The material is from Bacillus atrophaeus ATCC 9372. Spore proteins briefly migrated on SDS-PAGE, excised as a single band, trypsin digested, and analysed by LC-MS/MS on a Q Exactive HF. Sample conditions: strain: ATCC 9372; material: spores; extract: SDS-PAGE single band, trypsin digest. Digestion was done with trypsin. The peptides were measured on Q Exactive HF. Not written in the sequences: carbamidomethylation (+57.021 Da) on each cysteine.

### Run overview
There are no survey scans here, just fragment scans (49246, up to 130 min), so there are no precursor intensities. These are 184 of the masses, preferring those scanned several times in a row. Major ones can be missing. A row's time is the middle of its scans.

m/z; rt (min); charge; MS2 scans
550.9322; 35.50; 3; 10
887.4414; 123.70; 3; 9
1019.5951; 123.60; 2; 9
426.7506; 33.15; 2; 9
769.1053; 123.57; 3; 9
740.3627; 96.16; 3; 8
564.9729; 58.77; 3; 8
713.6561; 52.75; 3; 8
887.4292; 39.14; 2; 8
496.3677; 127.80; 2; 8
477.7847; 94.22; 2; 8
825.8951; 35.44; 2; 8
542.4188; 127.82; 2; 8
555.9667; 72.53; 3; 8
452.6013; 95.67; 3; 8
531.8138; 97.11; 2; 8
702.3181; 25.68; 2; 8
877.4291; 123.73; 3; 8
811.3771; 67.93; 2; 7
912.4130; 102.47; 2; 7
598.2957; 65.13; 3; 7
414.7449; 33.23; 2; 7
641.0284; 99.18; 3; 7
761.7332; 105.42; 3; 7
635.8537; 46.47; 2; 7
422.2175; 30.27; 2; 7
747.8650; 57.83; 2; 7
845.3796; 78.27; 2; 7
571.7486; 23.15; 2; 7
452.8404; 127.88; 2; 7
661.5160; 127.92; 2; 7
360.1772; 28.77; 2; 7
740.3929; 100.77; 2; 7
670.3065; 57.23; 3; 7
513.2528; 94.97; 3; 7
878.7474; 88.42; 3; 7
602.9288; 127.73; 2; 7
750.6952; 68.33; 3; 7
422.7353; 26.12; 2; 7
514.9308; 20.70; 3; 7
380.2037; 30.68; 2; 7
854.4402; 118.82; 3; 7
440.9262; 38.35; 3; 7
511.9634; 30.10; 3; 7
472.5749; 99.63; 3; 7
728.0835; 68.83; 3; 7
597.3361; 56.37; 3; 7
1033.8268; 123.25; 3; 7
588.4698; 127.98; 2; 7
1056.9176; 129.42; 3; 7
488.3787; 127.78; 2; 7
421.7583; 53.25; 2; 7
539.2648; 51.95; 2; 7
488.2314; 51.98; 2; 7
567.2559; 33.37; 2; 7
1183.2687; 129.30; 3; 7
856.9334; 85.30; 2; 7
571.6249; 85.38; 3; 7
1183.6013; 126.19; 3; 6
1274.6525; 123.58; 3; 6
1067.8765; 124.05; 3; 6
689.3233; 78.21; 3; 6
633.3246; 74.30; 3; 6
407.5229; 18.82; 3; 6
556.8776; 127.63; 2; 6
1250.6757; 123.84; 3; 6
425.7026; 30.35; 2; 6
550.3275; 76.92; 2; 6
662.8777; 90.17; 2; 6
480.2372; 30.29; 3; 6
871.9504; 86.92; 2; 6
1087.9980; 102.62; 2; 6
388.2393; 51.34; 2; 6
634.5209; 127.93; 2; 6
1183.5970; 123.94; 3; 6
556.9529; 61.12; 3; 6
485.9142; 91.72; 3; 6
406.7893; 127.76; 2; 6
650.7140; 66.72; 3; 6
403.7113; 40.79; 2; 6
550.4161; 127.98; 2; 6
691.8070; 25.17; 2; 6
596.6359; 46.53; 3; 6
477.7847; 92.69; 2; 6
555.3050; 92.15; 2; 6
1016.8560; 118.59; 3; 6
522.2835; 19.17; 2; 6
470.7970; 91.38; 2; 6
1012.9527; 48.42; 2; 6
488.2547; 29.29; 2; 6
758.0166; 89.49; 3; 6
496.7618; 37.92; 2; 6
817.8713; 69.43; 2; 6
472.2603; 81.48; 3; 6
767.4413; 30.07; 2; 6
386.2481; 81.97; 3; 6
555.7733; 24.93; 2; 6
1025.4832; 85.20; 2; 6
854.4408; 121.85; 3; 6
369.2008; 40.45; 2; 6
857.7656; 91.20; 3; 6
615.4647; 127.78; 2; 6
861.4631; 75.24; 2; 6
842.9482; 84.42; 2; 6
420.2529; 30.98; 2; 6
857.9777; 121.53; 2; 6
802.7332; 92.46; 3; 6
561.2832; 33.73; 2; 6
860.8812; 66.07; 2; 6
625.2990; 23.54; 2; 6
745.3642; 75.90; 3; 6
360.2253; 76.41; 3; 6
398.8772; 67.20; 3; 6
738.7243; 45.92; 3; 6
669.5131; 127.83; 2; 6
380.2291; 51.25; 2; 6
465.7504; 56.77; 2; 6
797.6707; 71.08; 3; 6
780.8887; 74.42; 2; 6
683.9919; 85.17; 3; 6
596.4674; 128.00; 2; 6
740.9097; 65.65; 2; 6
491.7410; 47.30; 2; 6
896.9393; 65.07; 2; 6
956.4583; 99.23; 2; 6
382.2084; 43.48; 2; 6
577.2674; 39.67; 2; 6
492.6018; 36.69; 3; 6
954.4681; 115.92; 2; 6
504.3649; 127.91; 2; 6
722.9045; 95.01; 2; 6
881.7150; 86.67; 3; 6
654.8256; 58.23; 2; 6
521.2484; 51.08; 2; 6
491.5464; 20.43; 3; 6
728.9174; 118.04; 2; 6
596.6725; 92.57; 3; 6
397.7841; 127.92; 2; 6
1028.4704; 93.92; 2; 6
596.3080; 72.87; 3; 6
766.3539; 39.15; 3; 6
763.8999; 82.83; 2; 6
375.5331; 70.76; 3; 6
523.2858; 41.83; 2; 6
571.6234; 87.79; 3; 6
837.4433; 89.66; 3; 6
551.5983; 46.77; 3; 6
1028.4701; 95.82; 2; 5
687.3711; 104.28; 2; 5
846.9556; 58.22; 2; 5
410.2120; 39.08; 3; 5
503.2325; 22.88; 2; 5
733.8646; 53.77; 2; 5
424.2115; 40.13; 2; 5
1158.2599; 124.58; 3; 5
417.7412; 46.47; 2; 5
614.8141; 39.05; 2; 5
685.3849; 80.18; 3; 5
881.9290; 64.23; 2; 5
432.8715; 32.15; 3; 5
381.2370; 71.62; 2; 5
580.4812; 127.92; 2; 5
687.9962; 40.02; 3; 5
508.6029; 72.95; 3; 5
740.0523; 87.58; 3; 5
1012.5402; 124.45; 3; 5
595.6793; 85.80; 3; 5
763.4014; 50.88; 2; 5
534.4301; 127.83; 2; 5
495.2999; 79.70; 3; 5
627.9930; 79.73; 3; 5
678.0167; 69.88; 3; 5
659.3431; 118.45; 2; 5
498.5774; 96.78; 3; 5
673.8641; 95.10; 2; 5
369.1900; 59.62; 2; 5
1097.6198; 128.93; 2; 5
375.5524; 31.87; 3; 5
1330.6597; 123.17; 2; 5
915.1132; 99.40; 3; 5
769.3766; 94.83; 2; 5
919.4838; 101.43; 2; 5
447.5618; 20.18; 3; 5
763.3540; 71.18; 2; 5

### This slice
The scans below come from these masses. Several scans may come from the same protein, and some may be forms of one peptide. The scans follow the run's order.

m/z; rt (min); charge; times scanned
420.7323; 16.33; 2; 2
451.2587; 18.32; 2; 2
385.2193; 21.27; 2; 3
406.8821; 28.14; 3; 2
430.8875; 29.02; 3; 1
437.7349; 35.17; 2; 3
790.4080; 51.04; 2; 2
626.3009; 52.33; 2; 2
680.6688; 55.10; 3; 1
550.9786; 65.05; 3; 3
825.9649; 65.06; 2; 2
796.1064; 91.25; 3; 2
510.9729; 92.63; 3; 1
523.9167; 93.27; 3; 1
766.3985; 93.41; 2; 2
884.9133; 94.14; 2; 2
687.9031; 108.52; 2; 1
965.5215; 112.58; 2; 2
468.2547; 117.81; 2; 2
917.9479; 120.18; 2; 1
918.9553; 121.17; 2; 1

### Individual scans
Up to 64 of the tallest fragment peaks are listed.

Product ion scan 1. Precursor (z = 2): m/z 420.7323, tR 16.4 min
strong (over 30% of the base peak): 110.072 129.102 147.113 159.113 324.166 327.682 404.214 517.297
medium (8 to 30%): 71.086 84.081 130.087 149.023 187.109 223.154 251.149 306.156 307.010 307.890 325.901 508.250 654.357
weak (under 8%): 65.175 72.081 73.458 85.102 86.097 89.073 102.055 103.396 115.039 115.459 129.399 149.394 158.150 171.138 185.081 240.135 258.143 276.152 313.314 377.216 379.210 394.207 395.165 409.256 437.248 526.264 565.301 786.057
Explained peaks: 147.113: y1 | 276.152: y2 | 404.214: y4 | 517.297: y5 | 654.357: y6 | 327.682: y6^2 | 377.216: y7^2 | 187.109: b2 | 324.166: b3 | 437.248: b4 | 565.301: b6 | 129.102: y1-H2O | 130.087: y1-NH3 | 258.143: y2-H2O | 306.156: b3-H2O | 159.113: a2 | 409.256: a4 | 223.154: int HI-CO | 251.149: int HI | 379.210: int HIGA | 72.081: immonium V | 84.081: immonium K-NH3 | 86.097: immonium L/I | 102.055: immonium E | 110.072: immonium H
Suggested sequence: SVHIGAEK [0.99]

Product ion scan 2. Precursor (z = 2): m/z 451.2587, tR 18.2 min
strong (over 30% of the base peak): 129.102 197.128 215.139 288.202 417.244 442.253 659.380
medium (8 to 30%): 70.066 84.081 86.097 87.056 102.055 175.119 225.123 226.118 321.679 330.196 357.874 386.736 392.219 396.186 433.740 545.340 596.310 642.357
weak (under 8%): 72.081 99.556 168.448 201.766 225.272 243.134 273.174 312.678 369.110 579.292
Explained peaks: 175.119: y1 | 288.202: y2 | 417.244: y3 | 545.340: y4 | 273.174: y4^2 | 659.380: y5 | 330.196: y5^2 | 386.736: y6^2 | 243.134: b2 | 642.357: y5-NH3 | 321.679: y5-NH3^2 | 225.123: b2-H2O | 596.310: b5-H2O | 102.055: a1 | 215.139: a2 | 442.253: precursor-H2O^2 | 84.081: immonium K-NH3 | 86.097: immonium L/I | 87.056: immonium N
Suggested sequence: ELNKEIR [0.99]

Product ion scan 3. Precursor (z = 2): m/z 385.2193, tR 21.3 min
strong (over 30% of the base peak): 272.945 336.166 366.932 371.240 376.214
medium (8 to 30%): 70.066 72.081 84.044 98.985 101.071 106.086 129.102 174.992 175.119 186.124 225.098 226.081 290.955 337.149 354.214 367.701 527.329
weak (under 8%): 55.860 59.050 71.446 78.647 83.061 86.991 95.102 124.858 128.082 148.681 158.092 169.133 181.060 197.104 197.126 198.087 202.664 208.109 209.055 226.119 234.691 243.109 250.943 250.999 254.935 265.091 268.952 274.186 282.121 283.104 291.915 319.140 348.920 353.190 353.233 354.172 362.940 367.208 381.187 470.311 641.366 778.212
Explained peaks: 175.119: y1 | 274.186: y2 | 371.240: y3 | 470.311: y4 | 527.329: y5 | 641.366: y6 | 243.109: b2 | 158.092: y1-NH3 | 354.214: y3-NH3 | 225.098: b2-H2O | 226.081: b2-NH3 | 282.121: b3-H2O | 283.104: b3-NH3 | 381.187: b4-H2O | 101.071: a1 | 376.214: precursor-H2O^2 | 169.133: int VP-CO | 197.126: int VP | 70.066: immonium P | 72.081: immonium V | 84.044: immonium Q-NH3
Suggested sequence: QNGVPVR [0.99]

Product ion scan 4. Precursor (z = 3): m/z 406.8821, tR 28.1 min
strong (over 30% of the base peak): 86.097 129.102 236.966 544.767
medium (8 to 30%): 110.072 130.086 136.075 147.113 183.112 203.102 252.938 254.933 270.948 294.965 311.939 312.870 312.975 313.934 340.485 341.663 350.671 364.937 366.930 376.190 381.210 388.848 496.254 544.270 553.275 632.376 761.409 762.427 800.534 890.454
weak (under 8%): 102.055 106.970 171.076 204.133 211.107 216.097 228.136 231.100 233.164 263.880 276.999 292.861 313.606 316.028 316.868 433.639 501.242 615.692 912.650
Explained peaks: 147.113: y1 | 632.376: y5 | 761.409: y6 | 381.210: y6^2 | 890.454: y7 | 496.254: y8^2 | 553.275: y9^2 | 228.136: b2 | 129.102: y1-H2O | 130.086: y1-NH3 | 544.270: y9-H2O^2 | 544.767: y9-NH3^2 | 211.107: b2-NH3 | 86.097: immonium L/I | 102.055: immonium E
Suggested sequence: LNTEEIRSEK [0.99]

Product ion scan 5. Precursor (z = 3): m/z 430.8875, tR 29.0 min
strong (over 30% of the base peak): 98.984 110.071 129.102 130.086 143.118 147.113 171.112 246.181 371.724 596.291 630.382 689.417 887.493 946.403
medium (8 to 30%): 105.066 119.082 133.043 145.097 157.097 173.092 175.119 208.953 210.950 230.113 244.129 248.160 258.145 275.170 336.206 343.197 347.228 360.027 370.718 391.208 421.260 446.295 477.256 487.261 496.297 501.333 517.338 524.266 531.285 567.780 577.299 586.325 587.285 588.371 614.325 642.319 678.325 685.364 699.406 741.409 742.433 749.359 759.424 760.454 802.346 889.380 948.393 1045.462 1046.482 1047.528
Explained peaks: 147.113: y1 | 246.181: y2 | 887.493: y8 | 1047.528: y9 | 524.266: y9^2 | 567.780: y10^2 | 596.291: y11^2 | 157.097: b2 | 244.129: b3 | 1045.462: b10 | 130.086: y1-NH3 | 343.197: y3-H2O | 587.285: y11-H2O^2 | 129.102: a2 | 133.043: immonium C(cam)
Suggested sequence: VGSCGAIREDVK [0.99]

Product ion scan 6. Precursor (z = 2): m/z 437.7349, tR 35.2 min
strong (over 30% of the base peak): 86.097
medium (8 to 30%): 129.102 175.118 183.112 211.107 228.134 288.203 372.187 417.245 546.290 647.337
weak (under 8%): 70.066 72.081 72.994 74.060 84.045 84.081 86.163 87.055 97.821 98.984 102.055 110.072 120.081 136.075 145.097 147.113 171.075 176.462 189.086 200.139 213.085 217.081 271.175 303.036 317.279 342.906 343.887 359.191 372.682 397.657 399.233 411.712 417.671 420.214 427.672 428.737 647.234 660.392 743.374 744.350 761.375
Relative to scan 4, this peptide measures about 344.17 Da lighter. Recurring here: that scan's b2. Moved by the same mass: scan 4's y5 to 288.203 (y2 here), y6 to 417.245 (y3 here), y7 to 546.290 (y4 here).
Explained peaks: 175.118: y1 | 288.203: y2 | 417.245: y3 | 546.290: y4 | 647.337: y5 | 761.375: y6 | 228.134: b2 | 271.175: y2-NH3 | 399.233: y3-H2O | 743.374: y6-H2O | 744.350: y6-NH3 | 372.187: y6-H2O^2 | 372.682: y6-NH3^2 | 211.107: b2-NH3 | 200.139: a2 | 74.060: immonium T | 84.045: immonium E-H2O | 86.097: immonium L/I | 87.055: immonium N | 102.055: immonium E
Suggested sequence: LNTEEIR [0.99]

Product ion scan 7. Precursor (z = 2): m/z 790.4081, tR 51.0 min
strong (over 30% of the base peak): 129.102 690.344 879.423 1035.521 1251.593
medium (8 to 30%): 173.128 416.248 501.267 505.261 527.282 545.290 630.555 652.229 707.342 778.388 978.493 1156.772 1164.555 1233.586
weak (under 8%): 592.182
Explained peaks: 505.261: y4 | 707.342: y6 | 778.388: y7 | 879.423: y8 | 978.493: y9 | 1035.521: y10 | 1164.555: y11 | 1251.593: y12 | 690.344: y13^2 | 416.248: b4 | 545.290: b5 | 1233.586: y12-H2O | 527.282: b5-H2O | 173.128: a2
Suggested sequence: SLKSEGVTATTGWSR [0.99]

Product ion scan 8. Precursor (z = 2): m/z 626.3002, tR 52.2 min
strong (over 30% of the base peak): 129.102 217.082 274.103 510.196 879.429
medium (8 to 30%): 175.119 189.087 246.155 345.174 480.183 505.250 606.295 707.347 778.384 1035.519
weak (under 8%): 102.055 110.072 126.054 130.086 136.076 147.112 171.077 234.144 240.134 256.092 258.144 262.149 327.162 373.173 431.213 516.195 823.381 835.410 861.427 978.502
Compared with scan 7, the neutral mass is about 328.22 Da lighter. Shared peaks include that scan's y4, y6, y7, y8, y9 and y10. Moved by the same mass: scan 7's b5 to 217.082 (b2 here).
Explained peaks: 175.119: y1 | 262.149: y2 | 505.250: y4 | 606.295: y5 | 707.347: y6 | 778.384: y7 | 879.429: y8 | 978.502: y9 | 1035.519: y10 | 217.082: b2 | 274.103: b3 | 373.173: b4 | 345.174: y6-H2O^2 | 861.427: y8-H2O | 431.213: y8-H2O^2 | 256.092: b3-H2O | 189.087: a2 | 240.134: int GVT-H2O | 258.144: int GVT | 102.055: immonium E
Suggested sequence: SEGVTATTGWSR [0.99]

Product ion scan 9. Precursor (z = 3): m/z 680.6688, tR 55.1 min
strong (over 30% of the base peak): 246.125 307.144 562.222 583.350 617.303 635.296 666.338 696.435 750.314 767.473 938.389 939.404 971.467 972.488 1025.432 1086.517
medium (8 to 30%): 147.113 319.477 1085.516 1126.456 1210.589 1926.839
Explained peaks: 635.296: y5 | 750.314: y6 | 938.389: y8 | 1025.432: y9 | 1126.456: y10 | 583.350: b5 | 696.435: b6 | 767.473: b7
Suggested sequence: VRDVILAM[Oxidation]TSSTDSQMNR [0.90]

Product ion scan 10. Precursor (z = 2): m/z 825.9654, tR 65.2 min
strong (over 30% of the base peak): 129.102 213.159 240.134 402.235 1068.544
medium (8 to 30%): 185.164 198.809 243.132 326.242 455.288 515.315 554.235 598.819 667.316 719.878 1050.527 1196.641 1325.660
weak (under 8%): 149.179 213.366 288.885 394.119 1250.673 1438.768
Explained peaks: 402.235: y4 | 515.315: y5 | 1068.544: y10 | 1196.641: y11 | 598.819: y11^2 | 1325.660: y12 | 1438.768: y13 | 719.878: y13^2 | 213.159: b2 | 326.242: b3 | 455.288: b4 | 129.102: y1-H2O | 1050.527: y10-H2O | 185.164: a2 | 243.132: int IE | 554.235: int PFGHD | 667.316: int PFGHDL
Suggested sequence: LVIEKPFGHDLPSAK [0.90]

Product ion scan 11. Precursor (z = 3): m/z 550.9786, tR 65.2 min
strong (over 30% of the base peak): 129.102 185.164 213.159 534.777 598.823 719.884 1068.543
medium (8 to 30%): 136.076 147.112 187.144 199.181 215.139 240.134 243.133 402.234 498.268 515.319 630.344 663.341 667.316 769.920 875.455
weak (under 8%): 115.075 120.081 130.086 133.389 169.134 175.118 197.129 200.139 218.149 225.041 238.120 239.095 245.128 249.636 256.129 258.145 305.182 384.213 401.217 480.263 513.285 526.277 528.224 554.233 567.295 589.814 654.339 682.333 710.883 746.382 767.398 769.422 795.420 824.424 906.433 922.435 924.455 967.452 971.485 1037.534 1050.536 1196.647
Same neutral mass as scan 10, at another charge and at about the same time. Recurring here: scan 10's b2, y4, y5, y10, y11, y11^2 and y13^2.
Explained peaks: 147.112: y1 | 218.149: y2 | 305.182: y3 | 402.234: y4 | 515.319: y5 | 630.344: y6 | 767.398: y7 | 824.424: y8 | 971.485: y9 | 1068.543: y10 | 534.777: y10^2 | 1196.647: y11 | 598.823: y11^2 | 663.341: y12^2 | 719.884: y13^2 | 480.263: y13^3 | 769.422: y14^2 | 513.285: y14^3 | 213.159: b2 | 129.102: y1-H2O | 130.086: y1-NH3 | 200.139: y2-H2O | 1050.536: y10-H2O | 589.814: y11-H2O^2 | 654.339: y12-H2O^2 | 710.883: y13-H2O^2 | 185.164: a2 | 215.139: int IE-CO | 238.120: int PSA-H2O | 240.134: int EK-H2O | 243.133: int IE | 245.128: int PF | 256.129: int PSA | 258.145: int EK | 554.233: int PFGHD | 667.316: int PFGHDL | 120.081: immonium F | 769.920: y14^2 isotope
Suggested sequence: LVIEKPFGHDLPSAK [0.99]

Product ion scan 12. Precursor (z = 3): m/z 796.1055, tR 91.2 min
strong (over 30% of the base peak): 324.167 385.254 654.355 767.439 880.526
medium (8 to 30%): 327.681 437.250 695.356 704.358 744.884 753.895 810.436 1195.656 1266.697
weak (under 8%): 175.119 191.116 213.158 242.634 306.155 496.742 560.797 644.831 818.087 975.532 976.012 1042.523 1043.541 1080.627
Explained peaks: 175.119: y1 | 385.254: y3 | 654.355: y6 | 327.681: y6^2 | 767.439: y7 | 880.526: y8 | 1080.627: y10 | 1195.656: y11 | 1266.697: y12 | 975.532: y19^2 | 324.167: b3 | 437.250: b4 | 704.358: b14^2 | 753.895: b15^2 | 810.436: b16^2 | 306.155: b3-H2O | 644.831: b13-H2O^2 | 695.356: b14-H2O^2 | 744.884: b15-H2O^2 | 213.158: int VL
Suggested sequence: SVHIGAEKGQIADTVLLPGDPLR [0.99]

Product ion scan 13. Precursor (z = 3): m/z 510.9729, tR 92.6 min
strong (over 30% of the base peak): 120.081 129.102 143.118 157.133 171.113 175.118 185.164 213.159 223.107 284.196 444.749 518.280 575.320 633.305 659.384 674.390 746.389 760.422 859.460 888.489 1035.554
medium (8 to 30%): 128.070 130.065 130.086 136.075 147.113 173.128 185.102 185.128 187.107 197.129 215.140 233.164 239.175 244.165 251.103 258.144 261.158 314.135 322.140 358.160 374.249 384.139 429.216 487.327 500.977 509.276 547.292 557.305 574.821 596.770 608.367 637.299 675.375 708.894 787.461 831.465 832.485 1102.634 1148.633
Explained peaks: 175.118: y1 | 374.249: y3 | 487.327: y4 | 659.384: y6 | 760.422: y7 | 831.465: y8 | 888.489: y9 | 444.749: y9^2 | 1035.554: y10 | 518.280: y10^2 | 1148.633: y11 | 574.821: y11^2 | 171.113: b2 | 284.196: b3 | 509.276: y10-H2O^2 | 143.118: a2 | 157.133: int LA-CO | 185.128: int LA | 185.164: int VI-CO | 213.159: int VI | 233.164: int IF-CO | 261.158: int IF | 120.081: immonium F
Suggested sequence: AVIVIFGATGDLAKR [0.99]

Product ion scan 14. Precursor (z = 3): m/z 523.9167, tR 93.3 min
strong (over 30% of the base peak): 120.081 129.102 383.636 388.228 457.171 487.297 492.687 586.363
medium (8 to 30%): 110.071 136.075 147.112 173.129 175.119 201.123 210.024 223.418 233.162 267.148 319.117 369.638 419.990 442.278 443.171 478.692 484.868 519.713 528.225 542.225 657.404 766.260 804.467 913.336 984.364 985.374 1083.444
Explained peaks: 175.119: y1 | 388.228: y4 | 487.297: y5 | 586.363: y6 | 657.404: y7 | 804.467: y8 | 766.260: b7 | 913.336: b8 | 984.364: b9 | 1083.444: b10 | 120.081: immonium F | 985.374: b9 isotope
Suggested sequence: NGQIGEEFAVVGVGR with a calcium ion in place of two protons (+37.947 Da) (unlocalised) [0.40]

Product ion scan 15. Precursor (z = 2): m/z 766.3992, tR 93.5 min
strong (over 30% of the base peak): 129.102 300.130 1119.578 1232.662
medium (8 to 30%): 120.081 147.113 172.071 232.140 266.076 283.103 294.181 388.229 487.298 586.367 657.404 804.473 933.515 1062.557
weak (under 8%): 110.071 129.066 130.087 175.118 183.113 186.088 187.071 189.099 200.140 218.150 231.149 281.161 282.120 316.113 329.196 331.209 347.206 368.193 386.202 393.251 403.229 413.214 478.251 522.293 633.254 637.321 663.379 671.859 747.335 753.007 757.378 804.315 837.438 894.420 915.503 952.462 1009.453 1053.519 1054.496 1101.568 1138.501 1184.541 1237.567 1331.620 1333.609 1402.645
Explained peaks: 175.118: y1 | 232.140: y2 | 331.209: y3 | 388.229: y4 | 487.298: y5 | 586.367: y6 | 657.404: y7 | 804.473: y8 | 933.515: y9 | 1062.557: y10 | 1119.578: y11 | 1232.662: y12 | 172.071: b2 | 300.130: b3 | 413.214: b4 | 915.503: y9-H2O | 1101.568: y11-H2O | 671.859: y13-H2O^2 | 282.120: b3-H2O | 283.103: b3-NH3 | 186.088: int GQ | 187.071: int GE | 316.113: int GEE | 120.081: immonium F
Suggested sequence: NGQIGEEFAVVGVGR [0.99]

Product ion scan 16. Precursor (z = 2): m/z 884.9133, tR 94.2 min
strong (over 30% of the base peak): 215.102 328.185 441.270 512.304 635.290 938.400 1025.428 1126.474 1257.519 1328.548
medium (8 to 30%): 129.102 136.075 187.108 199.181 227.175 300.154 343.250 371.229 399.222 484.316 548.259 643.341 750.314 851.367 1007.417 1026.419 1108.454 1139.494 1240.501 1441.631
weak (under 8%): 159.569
Compared with scan 9, the neutral mass is about 271.17 Da lighter. Shared peaks include that scan's y5, y6, y8, y9 and y10.
Explained peaks: 548.259: y4 | 635.290: y5 | 750.314: y6 | 851.367: y7 | 938.400: y8 | 1025.428: y9 | 1126.474: y10 | 1257.519: y11 | 1328.548: y12 | 1441.631: y13 | 215.102: b2 | 328.185: b3 | 441.270: b4 | 512.304: b5 | 643.341: b6 | 1007.417: y9-H2O | 1108.454: y10-H2O | 1240.501: y11-NH3 | 187.108: a2 | 199.181: int IL-CO | 227.175: int IL
Suggested sequence: DVILAMTSSTDSQMNR [0.99]

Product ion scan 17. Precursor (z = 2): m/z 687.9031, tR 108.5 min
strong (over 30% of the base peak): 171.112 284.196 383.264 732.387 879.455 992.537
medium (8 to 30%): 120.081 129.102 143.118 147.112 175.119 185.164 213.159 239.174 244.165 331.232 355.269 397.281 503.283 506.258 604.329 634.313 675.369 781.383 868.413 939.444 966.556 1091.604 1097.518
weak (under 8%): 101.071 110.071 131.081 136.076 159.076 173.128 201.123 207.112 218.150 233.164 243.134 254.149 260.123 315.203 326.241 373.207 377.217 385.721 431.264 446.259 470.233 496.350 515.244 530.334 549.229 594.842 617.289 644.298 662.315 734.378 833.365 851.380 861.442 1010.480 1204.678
Against scan 13, the neutral mass is about 156.11 Da lighter. Recurring here: scan 13's b2 and b3. Moved by the same mass: that scan's y3 to 218.150 (y2 here), y6 to 503.283 (y5 here), y7 to 604.329 (y6 here), y8 to 675.369 (y7 here), y9 to 732.387 (y8 here).
Explained peaks: 147.112: y1 | 218.150: y2 | 331.232: y3 | 446.259: y4 | 503.283: y5 | 604.329: y6 | 675.369: y7 | 732.387: y8 | 879.455: y9 | 992.537: y10 | 1091.604: y11 | 171.112: b2 | 284.196: b3 | 383.264: b4 | 496.350: b5 | 129.102: y1-H2O | 201.123: y2-NH3 | 861.442: y9-H2O | 143.118: a2 | 355.269: a4 | 131.081: int TG-CO | 159.076: int TG | 185.164: int VI-CO | 213.159: int VI | 326.241: int IVI | 120.081: immonium F
Suggested sequence: AVIVIFGATGDLAK [0.99]

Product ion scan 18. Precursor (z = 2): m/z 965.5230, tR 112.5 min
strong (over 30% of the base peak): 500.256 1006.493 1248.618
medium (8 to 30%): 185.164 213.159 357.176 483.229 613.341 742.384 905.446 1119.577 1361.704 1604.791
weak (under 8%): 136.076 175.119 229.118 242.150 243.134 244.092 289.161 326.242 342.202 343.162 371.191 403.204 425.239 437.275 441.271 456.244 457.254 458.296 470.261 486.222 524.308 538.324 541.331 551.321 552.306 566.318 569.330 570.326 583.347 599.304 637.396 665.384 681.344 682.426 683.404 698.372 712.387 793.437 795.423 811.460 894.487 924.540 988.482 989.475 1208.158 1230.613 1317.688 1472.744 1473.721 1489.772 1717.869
Explained peaks: 175.119: y1 | 289.161: y2 | 403.204: y3 | 500.256: y4 | 613.341: y5 | 742.384: y6 | 905.446: y7 | 1006.493: y8 | 1119.577: y9 | 1248.618: y10 | 1361.704: y11 | 1489.772: y12 | 1604.791: y13 | 1717.869: y14 | 213.159: b2 | 326.242: b3 | 441.271: b4 | 569.330: b5 | 811.460: b7 | 924.540: b8 | 1317.688: b11 | 483.229: y4-NH3 | 988.482: y8-H2O | 989.475: y8-NH3 | 1230.613: y10-H2O | 1472.744: y12-NH3 | 551.321: b5-H2O | 552.306: b5-NH3 | 665.384: b6-NH3 | 793.437: b7-H2O | 185.164: a2 | 541.331: a5 | 229.118: int LD | 242.150: int QL | 243.134: int LE | 244.092: int DQ | 342.202: int LLD | 357.176: int LDQ | 371.191: int QLE | 470.261: int LLDQ | 486.222: int DQLE | 136.076: immonium Y
Suggested sequence: VLLDQLELTYEIPNNR [0.90]

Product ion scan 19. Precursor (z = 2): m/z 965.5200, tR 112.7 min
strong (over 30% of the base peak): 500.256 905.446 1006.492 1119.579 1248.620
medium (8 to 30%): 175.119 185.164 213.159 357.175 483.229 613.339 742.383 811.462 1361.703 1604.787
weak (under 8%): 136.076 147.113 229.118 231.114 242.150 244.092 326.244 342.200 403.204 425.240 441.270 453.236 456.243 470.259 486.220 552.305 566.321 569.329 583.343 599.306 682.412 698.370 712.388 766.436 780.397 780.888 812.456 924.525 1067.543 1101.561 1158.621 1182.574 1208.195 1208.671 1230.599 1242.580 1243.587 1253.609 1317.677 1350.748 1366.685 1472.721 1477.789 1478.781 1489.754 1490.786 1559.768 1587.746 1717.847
Same precursor as scan 18 and at about the same time. Recurring here: that scan's y6, y7, y8, y9, y10, y11, y12 and y13.
Explained peaks: 175.119: y1 | 403.204: y3 | 500.256: y4 | 613.339: y5 | 742.383: y6 | 905.446: y7 | 1006.492: y8 | 1119.579: y9 | 1248.620: y10 | 1361.703: y11 | 1489.754: y12 | 1604.787: y13 | 213.159: b2 | 326.244: b3 | 441.270: b4 | 569.329: b5 | 682.412: b6 | 811.462: b7 | 483.229: y4-NH3 | 1101.561: y9-H2O | 1230.599: y10-H2O | 552.305: b5-NH3 | 185.164: a2 | 229.118: int LD | 242.150: int QL | 244.092: int DQ | 342.200: int LLD | 357.175: int LDQ | 470.259: int LLDQ | 486.220: int DQLE | 136.076: immonium Y
Suggested sequence: VLLDQLELTYEIPNNR [0.99]

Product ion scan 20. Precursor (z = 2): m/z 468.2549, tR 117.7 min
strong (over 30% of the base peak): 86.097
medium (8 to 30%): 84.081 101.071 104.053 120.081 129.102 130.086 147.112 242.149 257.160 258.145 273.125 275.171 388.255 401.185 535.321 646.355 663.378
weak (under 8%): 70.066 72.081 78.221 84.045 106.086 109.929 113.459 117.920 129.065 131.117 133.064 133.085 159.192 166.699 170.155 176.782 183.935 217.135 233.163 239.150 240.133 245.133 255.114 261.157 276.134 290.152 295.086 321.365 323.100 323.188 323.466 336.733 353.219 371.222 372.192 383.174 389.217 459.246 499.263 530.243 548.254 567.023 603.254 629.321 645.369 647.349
Explained peaks: 147.112: y1 | 275.171: y2 | 388.255: y3 | 548.254: b4 | 129.102: y1-H2O | 130.086: y1-NH3 | 257.160: y2-H2O | 258.145: y2-NH3 | 371.222: y3-NH3 | 530.243: b4-H2O | 459.246: precursor-H2O^2 | 242.149: int IQ | 84.045: immonium Q-NH3 | 84.081: immonium K-NH3 | 86.097: immonium L/I | 101.071: immonium Q | 104.053: immonium M | 120.081: immonium F
Suggested sequence: [Acetyl]-MFNLIQK [0.30]

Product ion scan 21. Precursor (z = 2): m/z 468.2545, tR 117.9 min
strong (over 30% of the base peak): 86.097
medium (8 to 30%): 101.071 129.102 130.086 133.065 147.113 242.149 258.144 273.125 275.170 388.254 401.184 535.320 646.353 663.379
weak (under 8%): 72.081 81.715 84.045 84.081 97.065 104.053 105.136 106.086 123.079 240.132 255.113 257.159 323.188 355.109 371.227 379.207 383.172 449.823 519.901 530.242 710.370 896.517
Explained peaks: 147.113: y1 | 275.170: y2 | 388.254: y3 | 129.102: y1-H2O | 130.086: y1-NH3 | 257.159: y2-H2O | 258.144: y2-NH3 | 371.227: y3-NH3 | 530.242: b4-H2O | 242.149: int IQ | 84.045: immonium Q-NH3 | 84.081: immonium K-NH3 | 86.097: immonium L/I | 101.071: immonium Q | 104.053: immonium M
Suggested sequence: [Acetyl]-MFNLIQK [0.55]

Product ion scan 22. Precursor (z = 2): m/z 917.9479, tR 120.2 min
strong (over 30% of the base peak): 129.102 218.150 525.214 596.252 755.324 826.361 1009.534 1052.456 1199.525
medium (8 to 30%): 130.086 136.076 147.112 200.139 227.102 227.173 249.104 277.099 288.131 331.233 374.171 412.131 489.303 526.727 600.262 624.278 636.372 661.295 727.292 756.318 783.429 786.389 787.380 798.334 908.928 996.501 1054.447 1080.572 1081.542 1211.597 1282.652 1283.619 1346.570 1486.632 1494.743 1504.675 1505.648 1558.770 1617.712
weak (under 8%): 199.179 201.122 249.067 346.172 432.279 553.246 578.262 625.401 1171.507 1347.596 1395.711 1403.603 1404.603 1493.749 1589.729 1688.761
Explained peaks: -
Suggested sequence: no confident match

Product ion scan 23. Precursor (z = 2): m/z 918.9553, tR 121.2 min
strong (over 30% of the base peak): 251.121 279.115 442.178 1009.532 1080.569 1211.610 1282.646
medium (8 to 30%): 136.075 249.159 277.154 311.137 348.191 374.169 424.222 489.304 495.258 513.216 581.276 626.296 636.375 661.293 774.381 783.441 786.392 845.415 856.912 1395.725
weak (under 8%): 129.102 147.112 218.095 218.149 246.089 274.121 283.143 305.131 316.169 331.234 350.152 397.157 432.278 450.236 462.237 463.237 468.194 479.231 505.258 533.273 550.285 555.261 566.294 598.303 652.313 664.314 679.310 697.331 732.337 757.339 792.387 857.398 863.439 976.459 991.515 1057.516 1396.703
Explained peaks: 147.112: y1 | 218.149: y2 | 331.234: y3 | 432.278: y4 | 489.304: y5 | 636.375: y6 | 783.441: y7 | 1009.532: y9 | 1080.569: y10 | 1211.610: y11 | 1282.646: y12 | 1395.725: y13 | 279.115: b2 | 442.178: b3 | 555.261: b4 | 626.296: b5 | 757.339: b6 | 129.102: y1-H2O | 991.515: y9-H2O | 251.121: a2 | 598.303: a5 | 249.159: int YL-CO | 274.121: int AMA | 277.154: int YL | 283.143: int FY-CO | 311.137: int FY | 316.169: int LAM | 348.191: int YLA | 374.169: int PEF | 424.222: int FYL | 479.231: int YLAM | 495.258: int FYLA | 679.310: int PEFFGT | 136.075: immonium Y
Suggested sequence: MFYLAMAPEFFGTIAK [0.99]

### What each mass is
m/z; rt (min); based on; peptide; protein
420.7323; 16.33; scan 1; SVHIGAEK; deoD
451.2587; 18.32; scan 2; ELNKEIR; zwf
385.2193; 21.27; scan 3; QNGVPVR; deoD
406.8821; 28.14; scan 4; LNTEEIRSEK; zwf
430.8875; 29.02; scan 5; VGSCGAIREDVK; deoD
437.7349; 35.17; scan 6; LNTEEIR; zwf
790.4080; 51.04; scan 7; SLKSEGVTATTGWSR; zwf
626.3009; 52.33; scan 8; SEGVTATTGWSR; zwf
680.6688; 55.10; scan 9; VRDVILAM[Oxidation]TSSTDSQMNR; deoD
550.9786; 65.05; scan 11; LVIEKPFGHDLPSAK; zwf
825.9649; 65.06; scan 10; LVIEKPFGHDLPSAK; zwf
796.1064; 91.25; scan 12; SVHIGAEKGQIADTVLLPGDPLR; deoD
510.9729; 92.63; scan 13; AVIVIFGATGDLAKR; zwf
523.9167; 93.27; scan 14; NGQIGEEFAVVGVGR, carrying a calcium ion in place of two protons (+37.947 Da) at an undetermined site (only a guess); zwf, if the peptide is right
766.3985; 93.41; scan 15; NGQIGEEFAVVGVGR; zwf
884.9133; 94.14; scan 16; DVILAMTSSTDSQMNR; deoD
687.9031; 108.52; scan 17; AVIVIFGATGDLAK; zwf
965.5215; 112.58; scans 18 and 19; VLLDQLELTYEIPNNR; zwf
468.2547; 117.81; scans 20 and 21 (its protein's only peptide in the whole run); [Acetyl]-MFNLIQK (uncertain); trpA, if the peptide is right (rests on one peptide)
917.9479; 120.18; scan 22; unlabelled; -
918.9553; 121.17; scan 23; MFYLAMAPEFFGTIAK; zwf

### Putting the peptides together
- Scans 1, 3, 5, 9, 12 and 16: 6 peptides of Purine nucleoside phosphorylase DeoD-type (deoD, A0ABM5LY25). These scans cover residues 2-24, 88-117 and 143-149 of its 232 residues.
- Scans 2, 4, 6, 7, 8, 10, 11, 13, 15, 17, 18, 19 and 23: 11 peptides of Glucose-6-phosphate 1-dehydrogenase (zwf, A0ABN3ZDJ3). These scans cover residues 10-24, 36-50, 99-167 and 258-267 of its 490 residues. Scan 14 may belong here too.